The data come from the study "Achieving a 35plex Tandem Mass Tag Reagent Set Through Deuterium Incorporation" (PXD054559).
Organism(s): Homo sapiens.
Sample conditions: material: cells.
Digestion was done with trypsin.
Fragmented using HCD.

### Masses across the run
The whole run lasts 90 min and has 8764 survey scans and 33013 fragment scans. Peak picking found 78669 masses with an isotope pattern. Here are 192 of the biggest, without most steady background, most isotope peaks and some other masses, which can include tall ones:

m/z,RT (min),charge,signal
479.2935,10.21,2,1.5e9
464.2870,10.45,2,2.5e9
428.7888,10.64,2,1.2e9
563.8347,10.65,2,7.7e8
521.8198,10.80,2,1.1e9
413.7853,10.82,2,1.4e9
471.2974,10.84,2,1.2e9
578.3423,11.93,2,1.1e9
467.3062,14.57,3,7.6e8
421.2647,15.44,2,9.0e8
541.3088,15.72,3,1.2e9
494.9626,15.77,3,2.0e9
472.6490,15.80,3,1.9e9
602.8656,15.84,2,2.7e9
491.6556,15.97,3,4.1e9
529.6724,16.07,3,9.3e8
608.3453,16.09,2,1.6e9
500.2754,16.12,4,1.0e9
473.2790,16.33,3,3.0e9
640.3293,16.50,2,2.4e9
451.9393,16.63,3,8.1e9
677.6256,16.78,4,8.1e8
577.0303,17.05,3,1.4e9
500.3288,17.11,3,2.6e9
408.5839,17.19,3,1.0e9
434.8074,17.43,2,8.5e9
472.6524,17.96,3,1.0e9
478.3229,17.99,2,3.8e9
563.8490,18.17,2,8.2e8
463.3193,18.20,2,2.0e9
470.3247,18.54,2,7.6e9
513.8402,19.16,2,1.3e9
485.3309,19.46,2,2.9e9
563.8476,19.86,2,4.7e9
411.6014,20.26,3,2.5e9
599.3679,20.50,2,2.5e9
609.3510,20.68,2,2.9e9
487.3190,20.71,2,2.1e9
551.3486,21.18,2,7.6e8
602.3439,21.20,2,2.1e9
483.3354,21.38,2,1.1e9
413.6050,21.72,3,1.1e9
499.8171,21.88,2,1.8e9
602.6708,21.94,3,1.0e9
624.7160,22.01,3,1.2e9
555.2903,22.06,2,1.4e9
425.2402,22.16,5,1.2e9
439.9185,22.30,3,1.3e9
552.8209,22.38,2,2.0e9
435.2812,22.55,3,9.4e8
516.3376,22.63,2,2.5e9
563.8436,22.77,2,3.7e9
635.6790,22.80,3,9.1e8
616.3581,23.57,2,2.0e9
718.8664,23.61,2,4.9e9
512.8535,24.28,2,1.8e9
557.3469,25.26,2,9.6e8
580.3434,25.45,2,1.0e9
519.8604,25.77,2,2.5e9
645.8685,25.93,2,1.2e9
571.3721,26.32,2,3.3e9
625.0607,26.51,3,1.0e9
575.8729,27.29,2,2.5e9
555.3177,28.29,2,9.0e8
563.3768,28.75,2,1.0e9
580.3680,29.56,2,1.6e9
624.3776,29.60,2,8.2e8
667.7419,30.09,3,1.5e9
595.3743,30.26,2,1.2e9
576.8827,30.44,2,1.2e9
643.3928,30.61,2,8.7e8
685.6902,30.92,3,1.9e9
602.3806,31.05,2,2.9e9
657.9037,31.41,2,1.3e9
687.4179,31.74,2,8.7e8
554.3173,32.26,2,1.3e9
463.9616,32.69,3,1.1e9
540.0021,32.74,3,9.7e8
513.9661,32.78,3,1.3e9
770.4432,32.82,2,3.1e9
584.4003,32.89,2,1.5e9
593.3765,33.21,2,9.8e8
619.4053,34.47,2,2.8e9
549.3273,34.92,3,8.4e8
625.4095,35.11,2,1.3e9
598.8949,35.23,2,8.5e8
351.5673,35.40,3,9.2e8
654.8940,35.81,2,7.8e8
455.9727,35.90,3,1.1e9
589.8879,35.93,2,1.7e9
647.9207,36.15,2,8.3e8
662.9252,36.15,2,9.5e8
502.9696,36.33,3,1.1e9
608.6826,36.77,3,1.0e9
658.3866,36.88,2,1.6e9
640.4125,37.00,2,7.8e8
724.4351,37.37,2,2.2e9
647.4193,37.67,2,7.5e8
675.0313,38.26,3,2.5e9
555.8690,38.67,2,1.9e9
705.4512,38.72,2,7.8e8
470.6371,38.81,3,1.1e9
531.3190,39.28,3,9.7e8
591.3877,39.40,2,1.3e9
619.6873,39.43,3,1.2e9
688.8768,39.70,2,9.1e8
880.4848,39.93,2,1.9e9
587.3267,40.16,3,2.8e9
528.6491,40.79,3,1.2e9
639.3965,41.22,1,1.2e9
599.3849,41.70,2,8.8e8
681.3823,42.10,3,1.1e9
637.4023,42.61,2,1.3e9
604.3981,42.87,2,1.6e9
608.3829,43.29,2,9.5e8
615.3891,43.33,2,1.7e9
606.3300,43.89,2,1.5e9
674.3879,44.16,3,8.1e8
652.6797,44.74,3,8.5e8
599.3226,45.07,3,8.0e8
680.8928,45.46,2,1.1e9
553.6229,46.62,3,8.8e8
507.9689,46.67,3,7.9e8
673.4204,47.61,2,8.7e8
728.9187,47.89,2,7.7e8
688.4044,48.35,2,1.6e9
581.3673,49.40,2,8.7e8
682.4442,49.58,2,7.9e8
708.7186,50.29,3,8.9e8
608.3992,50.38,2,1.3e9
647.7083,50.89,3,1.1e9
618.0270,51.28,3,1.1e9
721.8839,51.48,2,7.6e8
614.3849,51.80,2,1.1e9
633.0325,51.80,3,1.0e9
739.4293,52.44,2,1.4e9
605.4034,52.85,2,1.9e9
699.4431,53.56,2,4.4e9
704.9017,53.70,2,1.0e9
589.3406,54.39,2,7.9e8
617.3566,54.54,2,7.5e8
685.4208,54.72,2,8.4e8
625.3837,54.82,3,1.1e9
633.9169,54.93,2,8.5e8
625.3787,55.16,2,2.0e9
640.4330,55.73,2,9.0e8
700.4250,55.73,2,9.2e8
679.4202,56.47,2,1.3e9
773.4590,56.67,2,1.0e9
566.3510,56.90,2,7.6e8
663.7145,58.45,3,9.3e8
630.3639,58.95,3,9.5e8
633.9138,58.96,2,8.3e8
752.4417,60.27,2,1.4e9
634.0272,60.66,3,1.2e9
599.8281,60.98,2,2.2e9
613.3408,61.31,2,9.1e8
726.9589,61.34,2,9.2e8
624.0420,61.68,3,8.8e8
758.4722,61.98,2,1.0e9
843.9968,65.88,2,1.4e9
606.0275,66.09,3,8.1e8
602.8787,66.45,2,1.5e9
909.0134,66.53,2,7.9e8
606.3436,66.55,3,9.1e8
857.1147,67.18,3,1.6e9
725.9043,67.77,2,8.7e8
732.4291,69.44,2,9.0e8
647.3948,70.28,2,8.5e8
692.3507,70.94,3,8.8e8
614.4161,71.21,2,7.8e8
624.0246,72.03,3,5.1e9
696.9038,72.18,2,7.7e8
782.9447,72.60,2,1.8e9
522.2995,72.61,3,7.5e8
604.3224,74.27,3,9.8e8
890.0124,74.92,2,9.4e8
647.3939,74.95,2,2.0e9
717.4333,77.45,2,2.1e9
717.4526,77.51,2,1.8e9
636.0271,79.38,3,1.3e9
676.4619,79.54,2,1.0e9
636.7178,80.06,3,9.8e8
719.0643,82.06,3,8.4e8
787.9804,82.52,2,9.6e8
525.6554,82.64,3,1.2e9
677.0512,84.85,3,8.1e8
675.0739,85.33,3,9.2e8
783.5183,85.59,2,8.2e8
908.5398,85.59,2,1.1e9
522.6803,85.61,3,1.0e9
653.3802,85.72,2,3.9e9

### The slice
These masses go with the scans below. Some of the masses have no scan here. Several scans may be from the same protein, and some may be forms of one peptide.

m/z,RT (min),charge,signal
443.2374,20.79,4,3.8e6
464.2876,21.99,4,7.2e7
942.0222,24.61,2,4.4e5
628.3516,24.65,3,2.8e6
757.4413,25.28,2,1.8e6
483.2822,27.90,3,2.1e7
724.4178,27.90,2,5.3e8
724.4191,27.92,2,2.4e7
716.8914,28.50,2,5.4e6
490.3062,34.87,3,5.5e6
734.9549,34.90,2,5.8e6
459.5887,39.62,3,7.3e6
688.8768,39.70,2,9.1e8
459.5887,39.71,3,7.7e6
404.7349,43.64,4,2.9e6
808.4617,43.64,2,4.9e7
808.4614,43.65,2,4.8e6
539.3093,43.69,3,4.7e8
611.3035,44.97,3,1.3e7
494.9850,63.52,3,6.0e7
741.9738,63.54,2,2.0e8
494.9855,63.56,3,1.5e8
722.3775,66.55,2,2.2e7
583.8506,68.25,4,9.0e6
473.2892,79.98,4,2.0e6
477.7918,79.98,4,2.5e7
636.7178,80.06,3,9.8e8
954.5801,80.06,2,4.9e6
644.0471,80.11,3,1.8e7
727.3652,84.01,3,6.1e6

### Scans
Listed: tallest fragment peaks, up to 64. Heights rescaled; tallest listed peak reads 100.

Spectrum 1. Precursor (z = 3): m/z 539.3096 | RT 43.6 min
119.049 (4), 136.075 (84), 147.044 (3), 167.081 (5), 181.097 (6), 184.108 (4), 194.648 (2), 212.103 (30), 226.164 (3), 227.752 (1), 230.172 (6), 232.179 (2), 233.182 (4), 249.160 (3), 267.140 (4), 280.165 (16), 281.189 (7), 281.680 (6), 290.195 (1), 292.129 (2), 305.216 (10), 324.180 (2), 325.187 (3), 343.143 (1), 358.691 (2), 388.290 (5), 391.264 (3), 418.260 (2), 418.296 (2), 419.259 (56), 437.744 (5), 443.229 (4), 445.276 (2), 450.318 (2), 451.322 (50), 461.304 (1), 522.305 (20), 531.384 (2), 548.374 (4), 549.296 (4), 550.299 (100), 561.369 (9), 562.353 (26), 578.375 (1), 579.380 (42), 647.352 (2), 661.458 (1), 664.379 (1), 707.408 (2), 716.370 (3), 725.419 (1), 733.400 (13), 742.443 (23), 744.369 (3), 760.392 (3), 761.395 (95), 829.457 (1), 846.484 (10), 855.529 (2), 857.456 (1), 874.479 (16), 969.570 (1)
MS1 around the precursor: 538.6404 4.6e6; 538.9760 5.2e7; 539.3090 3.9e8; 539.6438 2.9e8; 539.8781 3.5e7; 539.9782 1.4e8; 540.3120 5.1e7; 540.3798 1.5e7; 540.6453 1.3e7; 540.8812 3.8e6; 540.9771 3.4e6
Peak assignments: 550.30 (b2); 761.40 (b4); 136.08 (imm(Y)); 419.26 (b1); 451.32 (y1); 579.38 (y2); 212.10 (int PN); 562.35 (y2-NH3); 742.44 (y3); 522.31 (a2); 874.48 (b5); 733.40 (a4); 305.22 (intact tag); 846.48 (a5); 561.37 (y2-H2O); 281.68 (y2-NH3++); 184.11 (int PN-CO); 325.19 (int PNL); 391.26 (a1); 744.37 (b4-NH3); 226.16 (y1++); 292.13 (int YQ); 855.53 (y4); 647.35 (b3); 290.20 (y2++); 725.42 (y3-NH3); 857.46 (b5-NH3); 343.14 (int MPN); 969.57 (y5)
Proposed sequence: [TMTpro]-NMPNLYQK[TMTpro]
Confidence: confident, 99%
Alternative assignments: none

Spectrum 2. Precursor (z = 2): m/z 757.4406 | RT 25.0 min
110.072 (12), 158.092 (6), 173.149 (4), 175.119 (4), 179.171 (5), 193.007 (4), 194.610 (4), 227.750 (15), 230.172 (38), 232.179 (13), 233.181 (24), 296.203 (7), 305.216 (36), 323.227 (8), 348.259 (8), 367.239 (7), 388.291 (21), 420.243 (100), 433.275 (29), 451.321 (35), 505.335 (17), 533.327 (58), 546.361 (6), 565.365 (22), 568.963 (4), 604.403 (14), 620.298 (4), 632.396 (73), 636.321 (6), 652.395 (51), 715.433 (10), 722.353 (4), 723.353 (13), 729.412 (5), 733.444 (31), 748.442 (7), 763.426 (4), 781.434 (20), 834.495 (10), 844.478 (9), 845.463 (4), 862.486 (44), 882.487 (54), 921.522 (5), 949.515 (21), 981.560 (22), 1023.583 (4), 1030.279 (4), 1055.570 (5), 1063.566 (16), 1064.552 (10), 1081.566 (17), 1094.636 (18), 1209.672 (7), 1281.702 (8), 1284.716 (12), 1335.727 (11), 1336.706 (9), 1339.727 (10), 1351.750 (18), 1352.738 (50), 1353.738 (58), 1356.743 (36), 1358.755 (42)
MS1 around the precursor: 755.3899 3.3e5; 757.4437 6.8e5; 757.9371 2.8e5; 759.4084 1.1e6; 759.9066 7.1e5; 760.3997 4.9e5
Peak assignments: 420.24 (b1); 632.40 (b3); 533.33 (b2); 882.49 (y5); 652.40 (y3); 862.49 (b5); 305.22 (intact tag); 451.32 (y1); 733.44 (b4); 981.56 (y6); 565.37 (y2); 949.52 (b6); 781.43 (y4); 1094.64 (y7); 505.34 (a2); 1063.57 (b7); 604.40 (a3); 715.43 (b4-H2O); 834.50 (a5); 844.48 (b5-H2O); 748.44 (prec-H2O++); 921.52 (a6); 763.43 (y4-H2O)
Proposed sequence: [TMTpro]-DIVTESNK[TMTpro]
Confidence: confident, 99%
Alternative assignments: none

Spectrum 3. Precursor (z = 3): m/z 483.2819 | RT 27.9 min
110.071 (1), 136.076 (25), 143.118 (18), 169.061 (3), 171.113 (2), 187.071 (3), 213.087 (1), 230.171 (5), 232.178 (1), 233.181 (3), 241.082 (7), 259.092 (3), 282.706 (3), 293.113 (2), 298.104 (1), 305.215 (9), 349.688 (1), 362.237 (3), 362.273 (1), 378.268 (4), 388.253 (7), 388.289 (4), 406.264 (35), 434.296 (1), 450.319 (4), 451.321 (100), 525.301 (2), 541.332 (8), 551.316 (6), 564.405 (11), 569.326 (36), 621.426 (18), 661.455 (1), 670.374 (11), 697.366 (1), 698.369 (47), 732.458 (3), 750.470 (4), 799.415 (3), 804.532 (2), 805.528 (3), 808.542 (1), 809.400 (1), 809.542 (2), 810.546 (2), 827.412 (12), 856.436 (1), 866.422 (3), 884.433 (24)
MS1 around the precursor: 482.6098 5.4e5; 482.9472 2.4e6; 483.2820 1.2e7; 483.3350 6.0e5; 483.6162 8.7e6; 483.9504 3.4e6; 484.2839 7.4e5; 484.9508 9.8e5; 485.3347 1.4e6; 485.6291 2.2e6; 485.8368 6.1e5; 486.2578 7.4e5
Peak assignments: 451.32 (y1); 698.37 (b3); 569.33 (b2); 406.26 (b1); 136.08 (imm(Y)); 884.43 (b5); 143.12 (int GL-CO); 621.43 (y3); 827.41 (b4); 564.41 (y2); 670.37 (a3); 305.22 (intact tag); 541.33 (a2); 241.08 (int EE-H2O); 551.32 (b2-H2O); 378.27 (a1); 750.47 (y4); 799.42 (a4); 866.42 (b5-H2O); 259.09 (int EE); 187.07 (int EG); 169.06 (int EG-H2O); 282.71 (y2++); 732.46 (y4-H2O); 293.11 (int YE); 171.11 (int GL); 856.44 (a5); 809.40 (b4-H2O); 434.30 (y1-NH3)
Proposed sequence: [TMTpro]-TYEEGLK[TMTpro]
Confidence: confident, 99%
Alternative assignments: none

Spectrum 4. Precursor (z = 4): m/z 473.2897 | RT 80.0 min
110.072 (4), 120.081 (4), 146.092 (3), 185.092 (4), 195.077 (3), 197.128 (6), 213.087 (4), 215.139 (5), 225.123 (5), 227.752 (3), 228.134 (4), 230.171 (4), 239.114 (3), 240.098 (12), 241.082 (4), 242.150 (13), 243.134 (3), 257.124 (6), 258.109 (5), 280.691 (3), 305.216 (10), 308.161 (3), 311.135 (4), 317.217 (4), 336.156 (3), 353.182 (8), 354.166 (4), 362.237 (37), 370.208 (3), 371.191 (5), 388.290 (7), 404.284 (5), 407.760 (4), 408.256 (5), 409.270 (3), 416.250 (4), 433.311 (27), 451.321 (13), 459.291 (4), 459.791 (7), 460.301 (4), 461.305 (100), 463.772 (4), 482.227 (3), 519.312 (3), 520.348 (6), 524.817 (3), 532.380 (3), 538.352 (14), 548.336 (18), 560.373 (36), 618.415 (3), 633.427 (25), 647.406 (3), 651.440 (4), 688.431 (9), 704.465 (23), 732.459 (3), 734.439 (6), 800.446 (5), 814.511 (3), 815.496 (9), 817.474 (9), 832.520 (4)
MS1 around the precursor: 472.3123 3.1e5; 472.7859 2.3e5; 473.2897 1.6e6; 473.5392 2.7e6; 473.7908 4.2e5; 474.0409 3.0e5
Peak assignments: none made
Proposed sequence: none found

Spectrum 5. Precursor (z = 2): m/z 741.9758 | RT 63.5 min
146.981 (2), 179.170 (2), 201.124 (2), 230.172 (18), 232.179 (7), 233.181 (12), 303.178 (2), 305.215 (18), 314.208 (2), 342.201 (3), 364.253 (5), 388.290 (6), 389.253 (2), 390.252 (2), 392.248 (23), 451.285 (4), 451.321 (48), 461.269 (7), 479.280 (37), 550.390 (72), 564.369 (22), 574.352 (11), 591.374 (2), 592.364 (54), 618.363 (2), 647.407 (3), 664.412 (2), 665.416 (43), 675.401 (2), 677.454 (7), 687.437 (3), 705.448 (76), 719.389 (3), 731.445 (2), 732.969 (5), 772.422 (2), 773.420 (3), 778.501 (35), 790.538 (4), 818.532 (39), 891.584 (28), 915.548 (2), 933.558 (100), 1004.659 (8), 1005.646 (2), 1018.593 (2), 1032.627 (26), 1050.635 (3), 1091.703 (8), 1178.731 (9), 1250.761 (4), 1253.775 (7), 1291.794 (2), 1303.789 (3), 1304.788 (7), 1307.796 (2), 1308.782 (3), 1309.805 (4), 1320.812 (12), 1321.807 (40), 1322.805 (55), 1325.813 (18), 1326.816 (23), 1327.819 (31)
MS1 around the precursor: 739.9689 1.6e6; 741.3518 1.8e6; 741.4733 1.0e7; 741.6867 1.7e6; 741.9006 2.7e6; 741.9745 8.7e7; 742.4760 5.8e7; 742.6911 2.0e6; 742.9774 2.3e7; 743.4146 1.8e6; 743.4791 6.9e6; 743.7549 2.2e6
Peak assignments: 933.56 (b6); 705.45 (b4); 550.39 (y2); 592.36 (b3); 451.32 (y1); 665.42 (y3); 818.53 (b5); 479.28 (b2); 778.50 (y4); 891.58 (y5); 1032.63 (b7); 392.25 (b1); 564.37 (a3); 305.22 (intact tag); 574.35 (b3-H2O); 1091.70 (y7); 677.45 (a4); 461.27 (b2-H2O); 364.25 (a1); 732.97 (prec-H2O++); 790.54 (a5); 451.29 (a2); 342.20 (int LLD); 647.41 (y3-H2O); 687.44 (b4-H2O); 314.21 (int SIL); 201.12 (int SI); 915.55 (b6-H2O)
Proposed sequence: [TMTpro]-SSILLDVK[TMTpro]
Confidence: confident, 99%
Alternative assignments: none

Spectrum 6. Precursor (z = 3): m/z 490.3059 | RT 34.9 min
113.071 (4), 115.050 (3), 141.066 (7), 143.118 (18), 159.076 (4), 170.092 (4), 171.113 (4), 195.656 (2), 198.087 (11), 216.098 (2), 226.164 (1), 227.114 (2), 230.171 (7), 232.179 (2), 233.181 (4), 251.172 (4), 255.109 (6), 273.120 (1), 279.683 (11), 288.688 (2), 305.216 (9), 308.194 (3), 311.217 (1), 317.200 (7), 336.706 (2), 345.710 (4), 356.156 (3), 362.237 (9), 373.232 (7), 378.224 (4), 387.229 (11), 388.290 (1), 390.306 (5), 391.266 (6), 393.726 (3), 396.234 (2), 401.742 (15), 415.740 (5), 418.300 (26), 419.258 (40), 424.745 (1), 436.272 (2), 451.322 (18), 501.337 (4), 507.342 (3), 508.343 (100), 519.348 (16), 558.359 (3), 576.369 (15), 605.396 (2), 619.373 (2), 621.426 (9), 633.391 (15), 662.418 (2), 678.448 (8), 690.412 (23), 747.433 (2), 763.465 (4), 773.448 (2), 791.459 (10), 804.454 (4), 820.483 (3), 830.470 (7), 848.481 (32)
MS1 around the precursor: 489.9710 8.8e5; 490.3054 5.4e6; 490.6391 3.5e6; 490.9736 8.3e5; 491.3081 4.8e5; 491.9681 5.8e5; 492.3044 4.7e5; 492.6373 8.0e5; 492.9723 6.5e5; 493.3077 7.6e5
Peak assignments: 508.34 (y2); 848.48 (b7); 418.30 (b1); 690.41 (b5); 451.32 (y1); 143.12 (int GL-CO); 519.35 (b2); 633.39 (b4); 576.37 (b3); 198.09 (int TGG-H2O); 791.46 (b6); 621.43 (y3); 305.22 (intact tag); 678.45 (y4); 141.07 (int TG-H2O); 830.47 (b7-H2O); 390.31 (a1); 171.11 (int GL); 159.08 (int TG); 763.47 (a6); 501.34 (b2-H2O); 820.48 (a7); 558.36 (b3-H2O); 115.05 (int GG); 773.45 (b6-H2O); 216.10 (int TGG); 662.42 (a5); 605.40 (a4); 311.22 (y3++); 273.12 (int TGGG); 226.16 (y1++)
Proposed sequence: [TMTpro]-ITGGGTGLGK[TMTpro]
Confidence: confident, 99%
Alternative assignments: none

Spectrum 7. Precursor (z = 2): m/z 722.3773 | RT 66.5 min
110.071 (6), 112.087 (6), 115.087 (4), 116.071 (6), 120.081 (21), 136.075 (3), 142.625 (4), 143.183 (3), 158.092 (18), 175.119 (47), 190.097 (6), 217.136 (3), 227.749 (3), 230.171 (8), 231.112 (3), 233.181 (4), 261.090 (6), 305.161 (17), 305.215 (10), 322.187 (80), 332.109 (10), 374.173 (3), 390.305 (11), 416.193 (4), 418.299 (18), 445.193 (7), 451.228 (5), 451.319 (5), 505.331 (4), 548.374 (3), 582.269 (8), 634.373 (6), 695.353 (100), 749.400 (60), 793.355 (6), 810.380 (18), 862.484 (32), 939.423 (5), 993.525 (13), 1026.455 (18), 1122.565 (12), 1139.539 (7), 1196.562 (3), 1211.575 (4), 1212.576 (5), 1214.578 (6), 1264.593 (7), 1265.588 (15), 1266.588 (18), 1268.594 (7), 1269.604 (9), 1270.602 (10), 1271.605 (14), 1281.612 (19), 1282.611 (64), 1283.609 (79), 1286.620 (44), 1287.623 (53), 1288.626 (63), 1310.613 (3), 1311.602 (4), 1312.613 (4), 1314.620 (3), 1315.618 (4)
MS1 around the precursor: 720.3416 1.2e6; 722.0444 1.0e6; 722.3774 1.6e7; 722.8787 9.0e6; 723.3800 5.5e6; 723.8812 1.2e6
Peak assignments: 695.35 (y5); 322.19 (y2); 749.40 (b4); 175.12 (y1); 862.48 (b5); 120.08 (imm(F)); 810.38 (y6); 158.09 (y1-NH3); 1026.46 (y8); 418.30 (b1); 305.16 (y2-NH3); 993.53 (b6); 1122.57 (b7); 390.31 (a1); 305.22 (intact tag); 332.11 (int SED); 582.27 (y4); 445.19 (int SEDL); 112.09 (imm(R-NH3)); 634.37 (b3); 793.36 (y6-NH3); 261.09 (int ME); 451.23 (y3); 939.42 (y7); 505.33 (b2); 374.17 (int LME)
Proposed sequence: [TMTpro]-LSEDLMEFR
Confidence: confident, 99%
Alternative assignments: none

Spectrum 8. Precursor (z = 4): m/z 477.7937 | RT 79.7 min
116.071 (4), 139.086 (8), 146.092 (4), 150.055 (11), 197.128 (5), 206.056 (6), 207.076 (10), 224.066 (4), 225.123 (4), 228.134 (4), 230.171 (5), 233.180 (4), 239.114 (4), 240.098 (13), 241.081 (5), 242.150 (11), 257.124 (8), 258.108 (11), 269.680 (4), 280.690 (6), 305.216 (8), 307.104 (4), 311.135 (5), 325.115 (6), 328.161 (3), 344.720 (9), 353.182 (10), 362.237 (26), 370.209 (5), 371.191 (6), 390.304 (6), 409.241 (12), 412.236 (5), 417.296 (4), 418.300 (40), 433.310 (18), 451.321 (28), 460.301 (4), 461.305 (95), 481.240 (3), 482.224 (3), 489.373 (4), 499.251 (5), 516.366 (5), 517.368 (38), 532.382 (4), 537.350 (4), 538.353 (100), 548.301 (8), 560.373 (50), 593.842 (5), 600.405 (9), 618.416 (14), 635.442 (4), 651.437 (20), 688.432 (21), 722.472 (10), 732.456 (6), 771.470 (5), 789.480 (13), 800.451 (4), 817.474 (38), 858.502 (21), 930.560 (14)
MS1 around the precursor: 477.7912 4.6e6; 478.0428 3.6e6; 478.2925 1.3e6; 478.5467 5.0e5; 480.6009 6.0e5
Peak assignments: 538.35 (y2); 461.31 (b2); 560.37 (b3); 817.47 (b5); 451.32 (y1); 362.24 (b1); 688.43 (b4); 651.44 (y3); 433.31 (a2); 930.56 (b6); 789.48 (a5); 240.10 (int QE-H2O); 258.11 (int QE); 242.15 (int LQ); 722.47 (y4); 353.18 (int QEL-H2O); 305.22 (intact tag); 257.12 (int QQ); 371.19 (int QEL); 370.21 (int LQQ); 499.25 (int QELQ); 800.45 (b5-NH3); 228.13 (int VQ); 269.68 (y2++); 532.38 (a3); 328.16 (int QQA)
Proposed sequence: [TMTpro]-GVVQELQQAISK[TMTpro]
Confidence: confident, 99%
Alternative assignments: none

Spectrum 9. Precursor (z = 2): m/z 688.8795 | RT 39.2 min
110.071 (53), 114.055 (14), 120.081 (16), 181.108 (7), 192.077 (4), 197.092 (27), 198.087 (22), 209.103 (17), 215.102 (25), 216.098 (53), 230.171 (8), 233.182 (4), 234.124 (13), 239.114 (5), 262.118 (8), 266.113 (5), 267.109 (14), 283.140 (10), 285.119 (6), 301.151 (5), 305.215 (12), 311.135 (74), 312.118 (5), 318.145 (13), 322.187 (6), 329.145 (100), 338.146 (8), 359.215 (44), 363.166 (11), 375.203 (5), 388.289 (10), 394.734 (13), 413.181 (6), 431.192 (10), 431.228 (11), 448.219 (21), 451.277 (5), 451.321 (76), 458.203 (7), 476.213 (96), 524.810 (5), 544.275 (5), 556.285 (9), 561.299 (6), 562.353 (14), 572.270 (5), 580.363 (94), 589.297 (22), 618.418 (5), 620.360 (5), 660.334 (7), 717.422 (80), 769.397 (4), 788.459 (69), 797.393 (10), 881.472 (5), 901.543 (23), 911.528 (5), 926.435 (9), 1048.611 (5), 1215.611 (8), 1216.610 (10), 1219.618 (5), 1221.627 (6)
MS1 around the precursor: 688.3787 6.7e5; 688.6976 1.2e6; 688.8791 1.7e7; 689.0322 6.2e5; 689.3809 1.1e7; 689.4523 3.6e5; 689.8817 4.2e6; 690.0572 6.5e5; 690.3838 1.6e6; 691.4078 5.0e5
Peak assignments: 329.15 (b3); 476.21 (b4); 580.36 (y2); 717.42 (y3); 451.32 (y1); 311.14 (b3-H2O); 788.46 (y4); 216.10 (int TN); 110.07 (imm(H)); 197.09 (b2-H2O); 215.10 (b2); 901.54 (y5); 589.30 (b5); 198.09 (int TN-H2O); 448.22 (a4); 209.10 (int AH); 120.08 (imm(F)); 114.06 (b1); 562.35 (y2-H2O); 267.11 (int HE); 234.12 (int NF-CO); 394.73 (y4++); 305.22 (intact tag); 363.17 (int TNF); 797.39 (b7); 926.44 (b8); 262.12 (int NF); 338.15 (int AHE); 660.33 (b6); 181.11 (int AH-CO); 458.20 (b4-H2O); 322.19 (int LAH); 561.30 (a5); 1048.61 (y6); 375.20 (int NFL); 451.28 (y5++); 524.81 (y6++); 239.11 (int HE-CO); 572.27 (b5-NH3); 301.15 (a3); 312.12 (b3-NH3); 769.40 (a7)
Proposed sequence: [Acetyl]-ATNFLAHEK[TMTpro]
Confidence: confident, 99%
Alternative assignments: none

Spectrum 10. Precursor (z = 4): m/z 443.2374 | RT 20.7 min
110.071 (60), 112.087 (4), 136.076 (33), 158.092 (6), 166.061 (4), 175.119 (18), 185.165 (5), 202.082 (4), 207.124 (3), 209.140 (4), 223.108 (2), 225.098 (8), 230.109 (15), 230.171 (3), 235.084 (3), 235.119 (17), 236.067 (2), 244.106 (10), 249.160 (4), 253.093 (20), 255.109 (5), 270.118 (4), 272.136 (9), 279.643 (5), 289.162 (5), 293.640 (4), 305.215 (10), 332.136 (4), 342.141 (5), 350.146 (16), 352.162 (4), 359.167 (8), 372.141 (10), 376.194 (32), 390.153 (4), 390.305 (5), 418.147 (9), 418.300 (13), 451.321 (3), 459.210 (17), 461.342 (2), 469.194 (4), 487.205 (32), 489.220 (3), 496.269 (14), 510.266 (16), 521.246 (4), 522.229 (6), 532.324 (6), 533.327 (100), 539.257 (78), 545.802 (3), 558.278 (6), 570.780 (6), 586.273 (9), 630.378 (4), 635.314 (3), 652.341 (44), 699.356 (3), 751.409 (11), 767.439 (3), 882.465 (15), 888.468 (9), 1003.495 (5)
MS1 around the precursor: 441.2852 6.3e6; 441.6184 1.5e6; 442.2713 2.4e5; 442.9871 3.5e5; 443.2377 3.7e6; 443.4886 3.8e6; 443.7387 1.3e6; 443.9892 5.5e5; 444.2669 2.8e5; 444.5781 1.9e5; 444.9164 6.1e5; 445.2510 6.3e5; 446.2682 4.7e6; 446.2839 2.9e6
Peak assignments: 533.33 (b2); 539.26 (y4); 110.07 (imm(H)); 652.34 (y5); 136.08 (imm(Y)); 487.21 (int PHN[Deamidated]H); 376.19 (y3); 253.09 (int HN[Deamidated]); 175.12 (y1); 235.12 (int PH); 350.15 (int DPH); 510.27 (b6++); 882.47 (b5); 418.30 (b1); 751.41 (y6); 305.22 (intact tag); 586.27 (int PHN[Deamidated]HV); 888.47 (y7); 272.14 (y2-NH3); 359.17 (y3-NH3); 225.10 (int HN[Deamidated]-CO); 570.78 (y9++); 522.23 (y4-NH3); 158.09 (y1-NH3); 289.16 (y2); 390.31 (a1); 1003.50 (y8); 521.25 (y4-H2O); 390.15 (int HN[Deamidated]H); 630.38 (b3); 112.09 (imm(R-NH3)); 202.08 (int SN); 352.16 (int N[Deamidated]HV); 207.12 (int PH-CO); 767.44 (b4); 635.31 (y5-NH3); 489.22 (int HN[Deamidated]HV); 699.36 (int PHN[Deamidated]HVL)
Proposed sequence: [TMTpro]-LDPHN[Deamidated]HVLYSNR
Confidence: confident, 99%
Alternative assignments: none

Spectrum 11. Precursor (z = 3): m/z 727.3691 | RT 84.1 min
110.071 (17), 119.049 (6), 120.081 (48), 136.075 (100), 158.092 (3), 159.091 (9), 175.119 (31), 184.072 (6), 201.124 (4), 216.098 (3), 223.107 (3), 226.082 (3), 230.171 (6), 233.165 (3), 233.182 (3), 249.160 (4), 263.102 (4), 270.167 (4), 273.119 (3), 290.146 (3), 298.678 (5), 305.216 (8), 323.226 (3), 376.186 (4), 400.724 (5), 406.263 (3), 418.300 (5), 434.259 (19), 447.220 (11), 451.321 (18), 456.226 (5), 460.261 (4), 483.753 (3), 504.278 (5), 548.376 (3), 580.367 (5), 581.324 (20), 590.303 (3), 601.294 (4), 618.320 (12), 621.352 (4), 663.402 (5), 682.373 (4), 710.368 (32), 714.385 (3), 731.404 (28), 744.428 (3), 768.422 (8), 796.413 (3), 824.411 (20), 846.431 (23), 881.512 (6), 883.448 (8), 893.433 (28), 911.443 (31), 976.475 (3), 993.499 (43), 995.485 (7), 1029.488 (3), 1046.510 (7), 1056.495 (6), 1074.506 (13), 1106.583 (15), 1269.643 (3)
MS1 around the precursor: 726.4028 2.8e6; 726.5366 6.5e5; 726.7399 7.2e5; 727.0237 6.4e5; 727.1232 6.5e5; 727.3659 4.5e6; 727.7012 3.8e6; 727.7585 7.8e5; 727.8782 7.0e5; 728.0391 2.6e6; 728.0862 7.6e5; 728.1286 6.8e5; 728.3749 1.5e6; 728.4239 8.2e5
Peak assignments: 136.08 (imm(Y)); 120.08 (imm(F)); 993.50 (y8); 710.37 (b3); 911.44 (b5); 175.12 (y1); 731.40 (y6); 893.43 (b5-H2O); 846.43 (y7); 824.41 (b4); 581.32 (b2); 434.26 (b1); 1106.58 (y9); 1074.51 (b6); 618.32 (y5); 305.22 (intact tag); 883.45 (a5); 1046.51 (a6); 1056.50 (b6-H2O); 504.28 (y4); 682.37 (a3); 601.29 (y5-NH3); 376.19 (int IFD); 263.10 (int FD); 273.12 (y2-NH3); 796.41 (a4); 158.09 (y1-NH3); 290.15 (y2); 216.10 (int NT); 406.26 (a1); 1269.64 (y10); 976.48 (y8-NH3)
Proposed sequence: [TMTpro]-EFENSYIFDINTIDR
Confidence: confident, 99%
Alternative assignments: none

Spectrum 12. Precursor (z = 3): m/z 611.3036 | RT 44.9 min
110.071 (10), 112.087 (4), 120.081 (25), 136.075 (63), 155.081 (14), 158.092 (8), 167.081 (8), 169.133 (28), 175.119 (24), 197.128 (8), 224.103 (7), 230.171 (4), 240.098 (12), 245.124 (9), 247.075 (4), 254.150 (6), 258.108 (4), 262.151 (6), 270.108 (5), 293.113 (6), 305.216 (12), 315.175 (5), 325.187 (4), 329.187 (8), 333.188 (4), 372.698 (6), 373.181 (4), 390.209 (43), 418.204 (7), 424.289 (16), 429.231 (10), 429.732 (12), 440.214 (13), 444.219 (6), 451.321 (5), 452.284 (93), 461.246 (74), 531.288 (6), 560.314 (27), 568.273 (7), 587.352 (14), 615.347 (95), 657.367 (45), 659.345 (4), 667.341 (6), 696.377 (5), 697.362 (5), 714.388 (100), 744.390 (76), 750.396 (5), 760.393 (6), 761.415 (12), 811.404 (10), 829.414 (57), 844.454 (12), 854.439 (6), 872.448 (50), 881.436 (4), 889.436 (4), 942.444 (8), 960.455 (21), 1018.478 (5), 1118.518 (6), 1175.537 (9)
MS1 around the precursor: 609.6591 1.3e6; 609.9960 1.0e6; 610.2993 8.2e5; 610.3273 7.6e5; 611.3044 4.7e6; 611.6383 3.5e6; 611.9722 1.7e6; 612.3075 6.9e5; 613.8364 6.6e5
Peak assignments: 714.39 (y8); 615.35 (b2); 452.28 (b1); 744.39 (b3); 461.25 (y5); 136.08 (imm(Y)); 829.41 (y9); 872.45 (b4); 657.37 (y7); 390.21 (y4); 169.13 (int PV-CO); 560.31 (y6); 120.08 (imm(F)); 175.12 (y1); 960.46 (y10); 424.29 (a1); 587.35 (a2); 155.08 (int GP); 305.22 (intact tag); 844.45 (a4); 240.10 (int EQ-H2O); 811.40 (y9-H2O); 245.12 (y2-NH3); 1175.54 (b7); 197.13 (int PV); 158.09 (y1-NH3); 942.44 (y10-H2O); 329.19 (y7++); 1118.52 (b6); 293.11 (int YE); 254.15 (int GPV); 444.22 (y5-NH3); 262.15 (y2); 854.44 (b4-H2O); 697.36 (y8-NH3); 696.38 (y8-H2O); 270.11 (int N[Deamidated]GP); 315.18 (y3-H2O); 373.18 (y4-NH3); 333.19 (y3); 112.09 (imm(R-NH3)); 325.19 (int GPVA); 247.08 (int MN[Deamidated]); 258.11 (int EQ)
Proposed sequence: [TMTpro]-FYEQMN[Deamidated]GPVAGASR
Confidence: confident, 99%
Alternative assignments: none

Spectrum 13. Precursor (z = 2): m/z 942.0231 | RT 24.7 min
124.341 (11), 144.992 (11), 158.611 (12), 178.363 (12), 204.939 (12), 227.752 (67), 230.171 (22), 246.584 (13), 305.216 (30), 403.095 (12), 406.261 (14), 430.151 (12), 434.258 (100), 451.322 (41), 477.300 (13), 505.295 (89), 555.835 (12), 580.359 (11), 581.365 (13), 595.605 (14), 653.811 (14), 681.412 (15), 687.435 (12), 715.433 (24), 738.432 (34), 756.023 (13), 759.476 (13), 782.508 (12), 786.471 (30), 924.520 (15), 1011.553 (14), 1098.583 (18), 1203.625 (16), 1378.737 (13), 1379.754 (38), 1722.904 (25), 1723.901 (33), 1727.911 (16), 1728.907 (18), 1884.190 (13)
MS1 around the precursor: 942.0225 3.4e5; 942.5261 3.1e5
Peak assignments: 434.26 (b1); 505.30 (b2); 451.32 (y1); 738.43 (y4); 786.47 (b5); 305.22 (intact tag); 715.43 (b4); 681.41 (y3); 406.26 (a1); 477.30 (a2); 687.44 (a4); 580.36 (y2)
Proposed sequence: [TMTpro]-EAPLASSANGTEK[TMTpro]
Confidence: confident, 99%
Alternative assignments: none

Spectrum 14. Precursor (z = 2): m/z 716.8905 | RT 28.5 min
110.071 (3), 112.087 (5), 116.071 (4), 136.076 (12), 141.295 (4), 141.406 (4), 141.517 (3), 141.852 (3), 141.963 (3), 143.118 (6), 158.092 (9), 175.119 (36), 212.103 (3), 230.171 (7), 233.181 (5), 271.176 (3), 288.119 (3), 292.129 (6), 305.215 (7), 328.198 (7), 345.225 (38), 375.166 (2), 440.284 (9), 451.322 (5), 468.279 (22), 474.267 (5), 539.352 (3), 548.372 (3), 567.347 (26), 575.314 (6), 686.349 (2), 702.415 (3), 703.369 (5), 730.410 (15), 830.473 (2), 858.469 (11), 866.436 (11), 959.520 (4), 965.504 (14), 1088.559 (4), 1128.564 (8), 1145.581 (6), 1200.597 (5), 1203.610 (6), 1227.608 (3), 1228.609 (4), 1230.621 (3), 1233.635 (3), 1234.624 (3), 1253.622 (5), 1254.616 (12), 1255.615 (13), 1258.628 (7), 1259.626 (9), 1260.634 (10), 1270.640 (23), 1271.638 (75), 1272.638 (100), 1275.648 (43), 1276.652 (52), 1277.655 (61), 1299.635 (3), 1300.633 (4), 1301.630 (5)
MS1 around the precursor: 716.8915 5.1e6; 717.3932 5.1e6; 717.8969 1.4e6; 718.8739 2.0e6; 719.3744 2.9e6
Peak assignments: 345.23 (y3); 175.12 (y1); 567.35 (b2); 468.28 (b1); 730.41 (b3); 965.50 (y8); 136.08 (imm(Y)); 866.44 (y7); 858.47 (b4); 440.28 (a1); 158.09 (y1-NH3); 1128.56 (b7-NH3); 305.22 (intact tag); 328.20 (y3-NH3); 575.31 (y5); 1145.58 (b7); 703.37 (y6); 474.27 (y4); 112.09 (imm(R-NH3)); 959.52 (b5); 1088.56 (b6); 288.12 (int TEG); 271.18 (y2-NH3); 702.42 (a3); 539.35 (a2); 830.47 (a4); 686.35 (y6-NH3)
Proposed sequence: [TMTpro]-YVYQTEGIR
Confidence: confident, 99%
Alternative assignments: none

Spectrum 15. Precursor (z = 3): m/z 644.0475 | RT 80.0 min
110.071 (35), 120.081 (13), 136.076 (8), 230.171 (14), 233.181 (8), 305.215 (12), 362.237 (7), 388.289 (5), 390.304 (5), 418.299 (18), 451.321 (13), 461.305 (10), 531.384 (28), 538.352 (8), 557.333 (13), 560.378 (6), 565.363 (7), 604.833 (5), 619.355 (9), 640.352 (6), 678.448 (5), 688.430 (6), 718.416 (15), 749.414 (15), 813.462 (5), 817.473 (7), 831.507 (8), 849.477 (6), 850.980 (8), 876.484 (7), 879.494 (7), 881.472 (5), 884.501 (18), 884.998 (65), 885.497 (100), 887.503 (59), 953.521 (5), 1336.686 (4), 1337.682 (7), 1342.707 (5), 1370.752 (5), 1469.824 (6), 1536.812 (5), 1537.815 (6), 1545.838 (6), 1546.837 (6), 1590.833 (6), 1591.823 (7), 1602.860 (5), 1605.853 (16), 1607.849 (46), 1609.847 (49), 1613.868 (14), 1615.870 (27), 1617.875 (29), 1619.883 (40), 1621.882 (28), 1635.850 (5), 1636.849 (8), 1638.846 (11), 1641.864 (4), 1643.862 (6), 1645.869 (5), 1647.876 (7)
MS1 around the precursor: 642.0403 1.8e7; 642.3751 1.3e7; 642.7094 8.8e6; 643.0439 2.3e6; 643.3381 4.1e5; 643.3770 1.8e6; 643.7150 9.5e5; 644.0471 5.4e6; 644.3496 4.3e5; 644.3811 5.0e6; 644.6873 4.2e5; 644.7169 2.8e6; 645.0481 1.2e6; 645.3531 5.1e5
Peak assignments: none made
Proposed sequence: no peptide assigned

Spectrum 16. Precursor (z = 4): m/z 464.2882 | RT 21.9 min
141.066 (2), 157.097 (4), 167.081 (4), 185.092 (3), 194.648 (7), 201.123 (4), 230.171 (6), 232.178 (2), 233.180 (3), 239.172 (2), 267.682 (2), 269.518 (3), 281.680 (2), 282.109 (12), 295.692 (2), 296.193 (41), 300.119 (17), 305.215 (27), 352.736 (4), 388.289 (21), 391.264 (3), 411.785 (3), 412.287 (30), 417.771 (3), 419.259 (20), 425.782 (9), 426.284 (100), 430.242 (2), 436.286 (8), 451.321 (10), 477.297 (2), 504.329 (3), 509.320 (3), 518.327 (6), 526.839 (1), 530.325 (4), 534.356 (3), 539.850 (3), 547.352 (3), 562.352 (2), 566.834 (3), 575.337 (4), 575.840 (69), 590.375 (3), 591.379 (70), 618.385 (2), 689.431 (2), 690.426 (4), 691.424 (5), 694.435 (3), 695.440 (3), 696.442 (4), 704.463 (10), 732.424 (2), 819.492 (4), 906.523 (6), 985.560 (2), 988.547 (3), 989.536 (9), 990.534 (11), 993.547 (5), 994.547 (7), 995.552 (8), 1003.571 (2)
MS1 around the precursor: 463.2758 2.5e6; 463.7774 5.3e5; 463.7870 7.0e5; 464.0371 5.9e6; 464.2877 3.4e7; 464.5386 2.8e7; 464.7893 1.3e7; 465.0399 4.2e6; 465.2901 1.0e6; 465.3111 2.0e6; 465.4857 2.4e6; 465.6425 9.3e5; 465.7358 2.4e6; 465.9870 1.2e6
Peak assignments: 426.28 (b2++); 591.38 (y3); 575.84 (b5++); 296.19 (y3++); 305.22 (intact tag); 419.26 (b1); 300.12 (int PSD); 282.11 (int PSD-H2O); 704.46 (y4); 451.32 (y1); 518.33 (b4++); 906.52 (y6); 157.10 (int PS-CO); 819.49 (y5); 167.08 (int PS-H2O); 352.74 (y4++); 417.77 (b2-NH3++); 509.32 (b4-H2O++); 391.26 (a1); 566.83 (b5-H2O++); 185.09 (int PS); 534.36 (y2); 267.68 (y2++); 732.42 (int K[TMTpro]PSD); 1003.57 (y7); 141.07 (int GT[Dehydrated]); 985.56 (y7-H2O)
Proposed sequence: [TMTpro]-NK[TMTpro]PSDLGT[Dehydrated]K[TMTpro]
Confidence: fairly confident, 90%
Alternative assignments: none

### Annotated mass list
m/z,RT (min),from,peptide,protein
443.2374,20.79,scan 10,[TMTpro]-LDPHN[Deamidated]HVLYSNR,STIP1
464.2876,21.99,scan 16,[TMTpro]-NK[TMTpro]PSDLGT[Dehydrated]K[TMTpro],STIP1
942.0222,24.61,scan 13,[TMTpro]-EAPLASSANGTEK[TMTpro],SLC25A33
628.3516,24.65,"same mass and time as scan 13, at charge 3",[TMTpro]-EAPLASSANGTEK[TMTpro],SLC25A33
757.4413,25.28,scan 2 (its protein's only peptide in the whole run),[TMTpro]-DIVTESNK[TMTpro],VAC14 (rests on one peptide)
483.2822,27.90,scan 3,[TMTpro]-TYEEGLK[TMTpro],STIP1
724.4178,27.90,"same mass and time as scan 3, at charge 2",[TMTpro]-TYEEGLK[TMTpro],STIP1
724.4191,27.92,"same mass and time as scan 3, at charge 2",[TMTpro]-TYEEGLK[TMTpro],STIP1
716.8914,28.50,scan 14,[TMTpro]-YVYQTEGIR,SLC25A33
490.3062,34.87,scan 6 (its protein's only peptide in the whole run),[TMTpro]-ITGGGTGLGK[TMTpro],DECR1 (rests on one peptide)
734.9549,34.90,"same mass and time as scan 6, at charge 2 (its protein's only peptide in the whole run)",[TMTpro]-ITGGGTGLGK[TMTpro],DECR1 (rests on one peptide)
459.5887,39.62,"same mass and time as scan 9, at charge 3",[Acetyl]-ATNFLAHEK[TMTpro],EEF1D
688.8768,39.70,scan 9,[Acetyl]-ATNFLAHEK[TMTpro],EEF1D
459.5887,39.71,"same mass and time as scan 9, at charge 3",[Acetyl]-ATNFLAHEK[TMTpro],EEF1D
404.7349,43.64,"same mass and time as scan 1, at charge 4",[TMTpro]-NMPNLYQK[TMTpro],STIP1
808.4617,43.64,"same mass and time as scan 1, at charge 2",[TMTpro]-NMPNLYQK[TMTpro],STIP1
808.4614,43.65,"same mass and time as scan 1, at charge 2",[TMTpro]-NMPNLYQK[TMTpro],STIP1
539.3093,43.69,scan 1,[TMTpro]-NMPNLYQK[TMTpro],STIP1
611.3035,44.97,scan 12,[TMTpro]-FYEQMN[Deamidated]GPVAGASR,EEF1D
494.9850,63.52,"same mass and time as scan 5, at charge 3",[TMTpro]-SSILLDVK[TMTpro],EEF1D (or a close relative)
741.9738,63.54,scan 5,[TMTpro]-SSILLDVK[TMTpro],EEF1D (or a close relative)
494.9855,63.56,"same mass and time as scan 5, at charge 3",[TMTpro]-SSILLDVK[TMTpro],EEF1D (or a close relative)
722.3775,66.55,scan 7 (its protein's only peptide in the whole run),[TMTpro]-LSEDLMEFR,TRAF7 (rests on one peptide)
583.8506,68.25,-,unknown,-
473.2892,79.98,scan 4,unknown,-
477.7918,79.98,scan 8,[TMTpro]-GVVQELQQAISK[TMTpro],EEF1D
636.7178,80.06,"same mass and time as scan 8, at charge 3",[TMTpro]-GVVQELQQAISK[TMTpro],EEF1D
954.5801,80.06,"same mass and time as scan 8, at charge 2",[TMTpro]-GVVQELQQAISK[TMTpro],EEF1D
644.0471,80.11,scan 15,unknown,-
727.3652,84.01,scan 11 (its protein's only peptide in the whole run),[TMTpro]-EFENSYIFDINTIDR,GAB1 (rests on one peptide)

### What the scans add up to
- Scans 1, 3, 10 and 16: 4 peptides of Stress-induced-phosphoprotein 1 (STIP1, P31948). These scans cover residues 33-44, 94-100, 129-136 and 161-169 of its 543 residues.
- Scans 5, 8, 9 and 12: 4 peptides of Elongation factor 1-delta (EEF1D, P29692). These scans cover residues 2-10, 25-38, 96-107 and 196-203 of its 281 residues. 1 of the peptides could also come from a close relative.
- Scans 13 and 14: 2 peptides of Solute carrier family 25 member 33 (SLC25A33, Q9BSK2). These scans cover residues 176-184 and 216-228 of its 321 residues.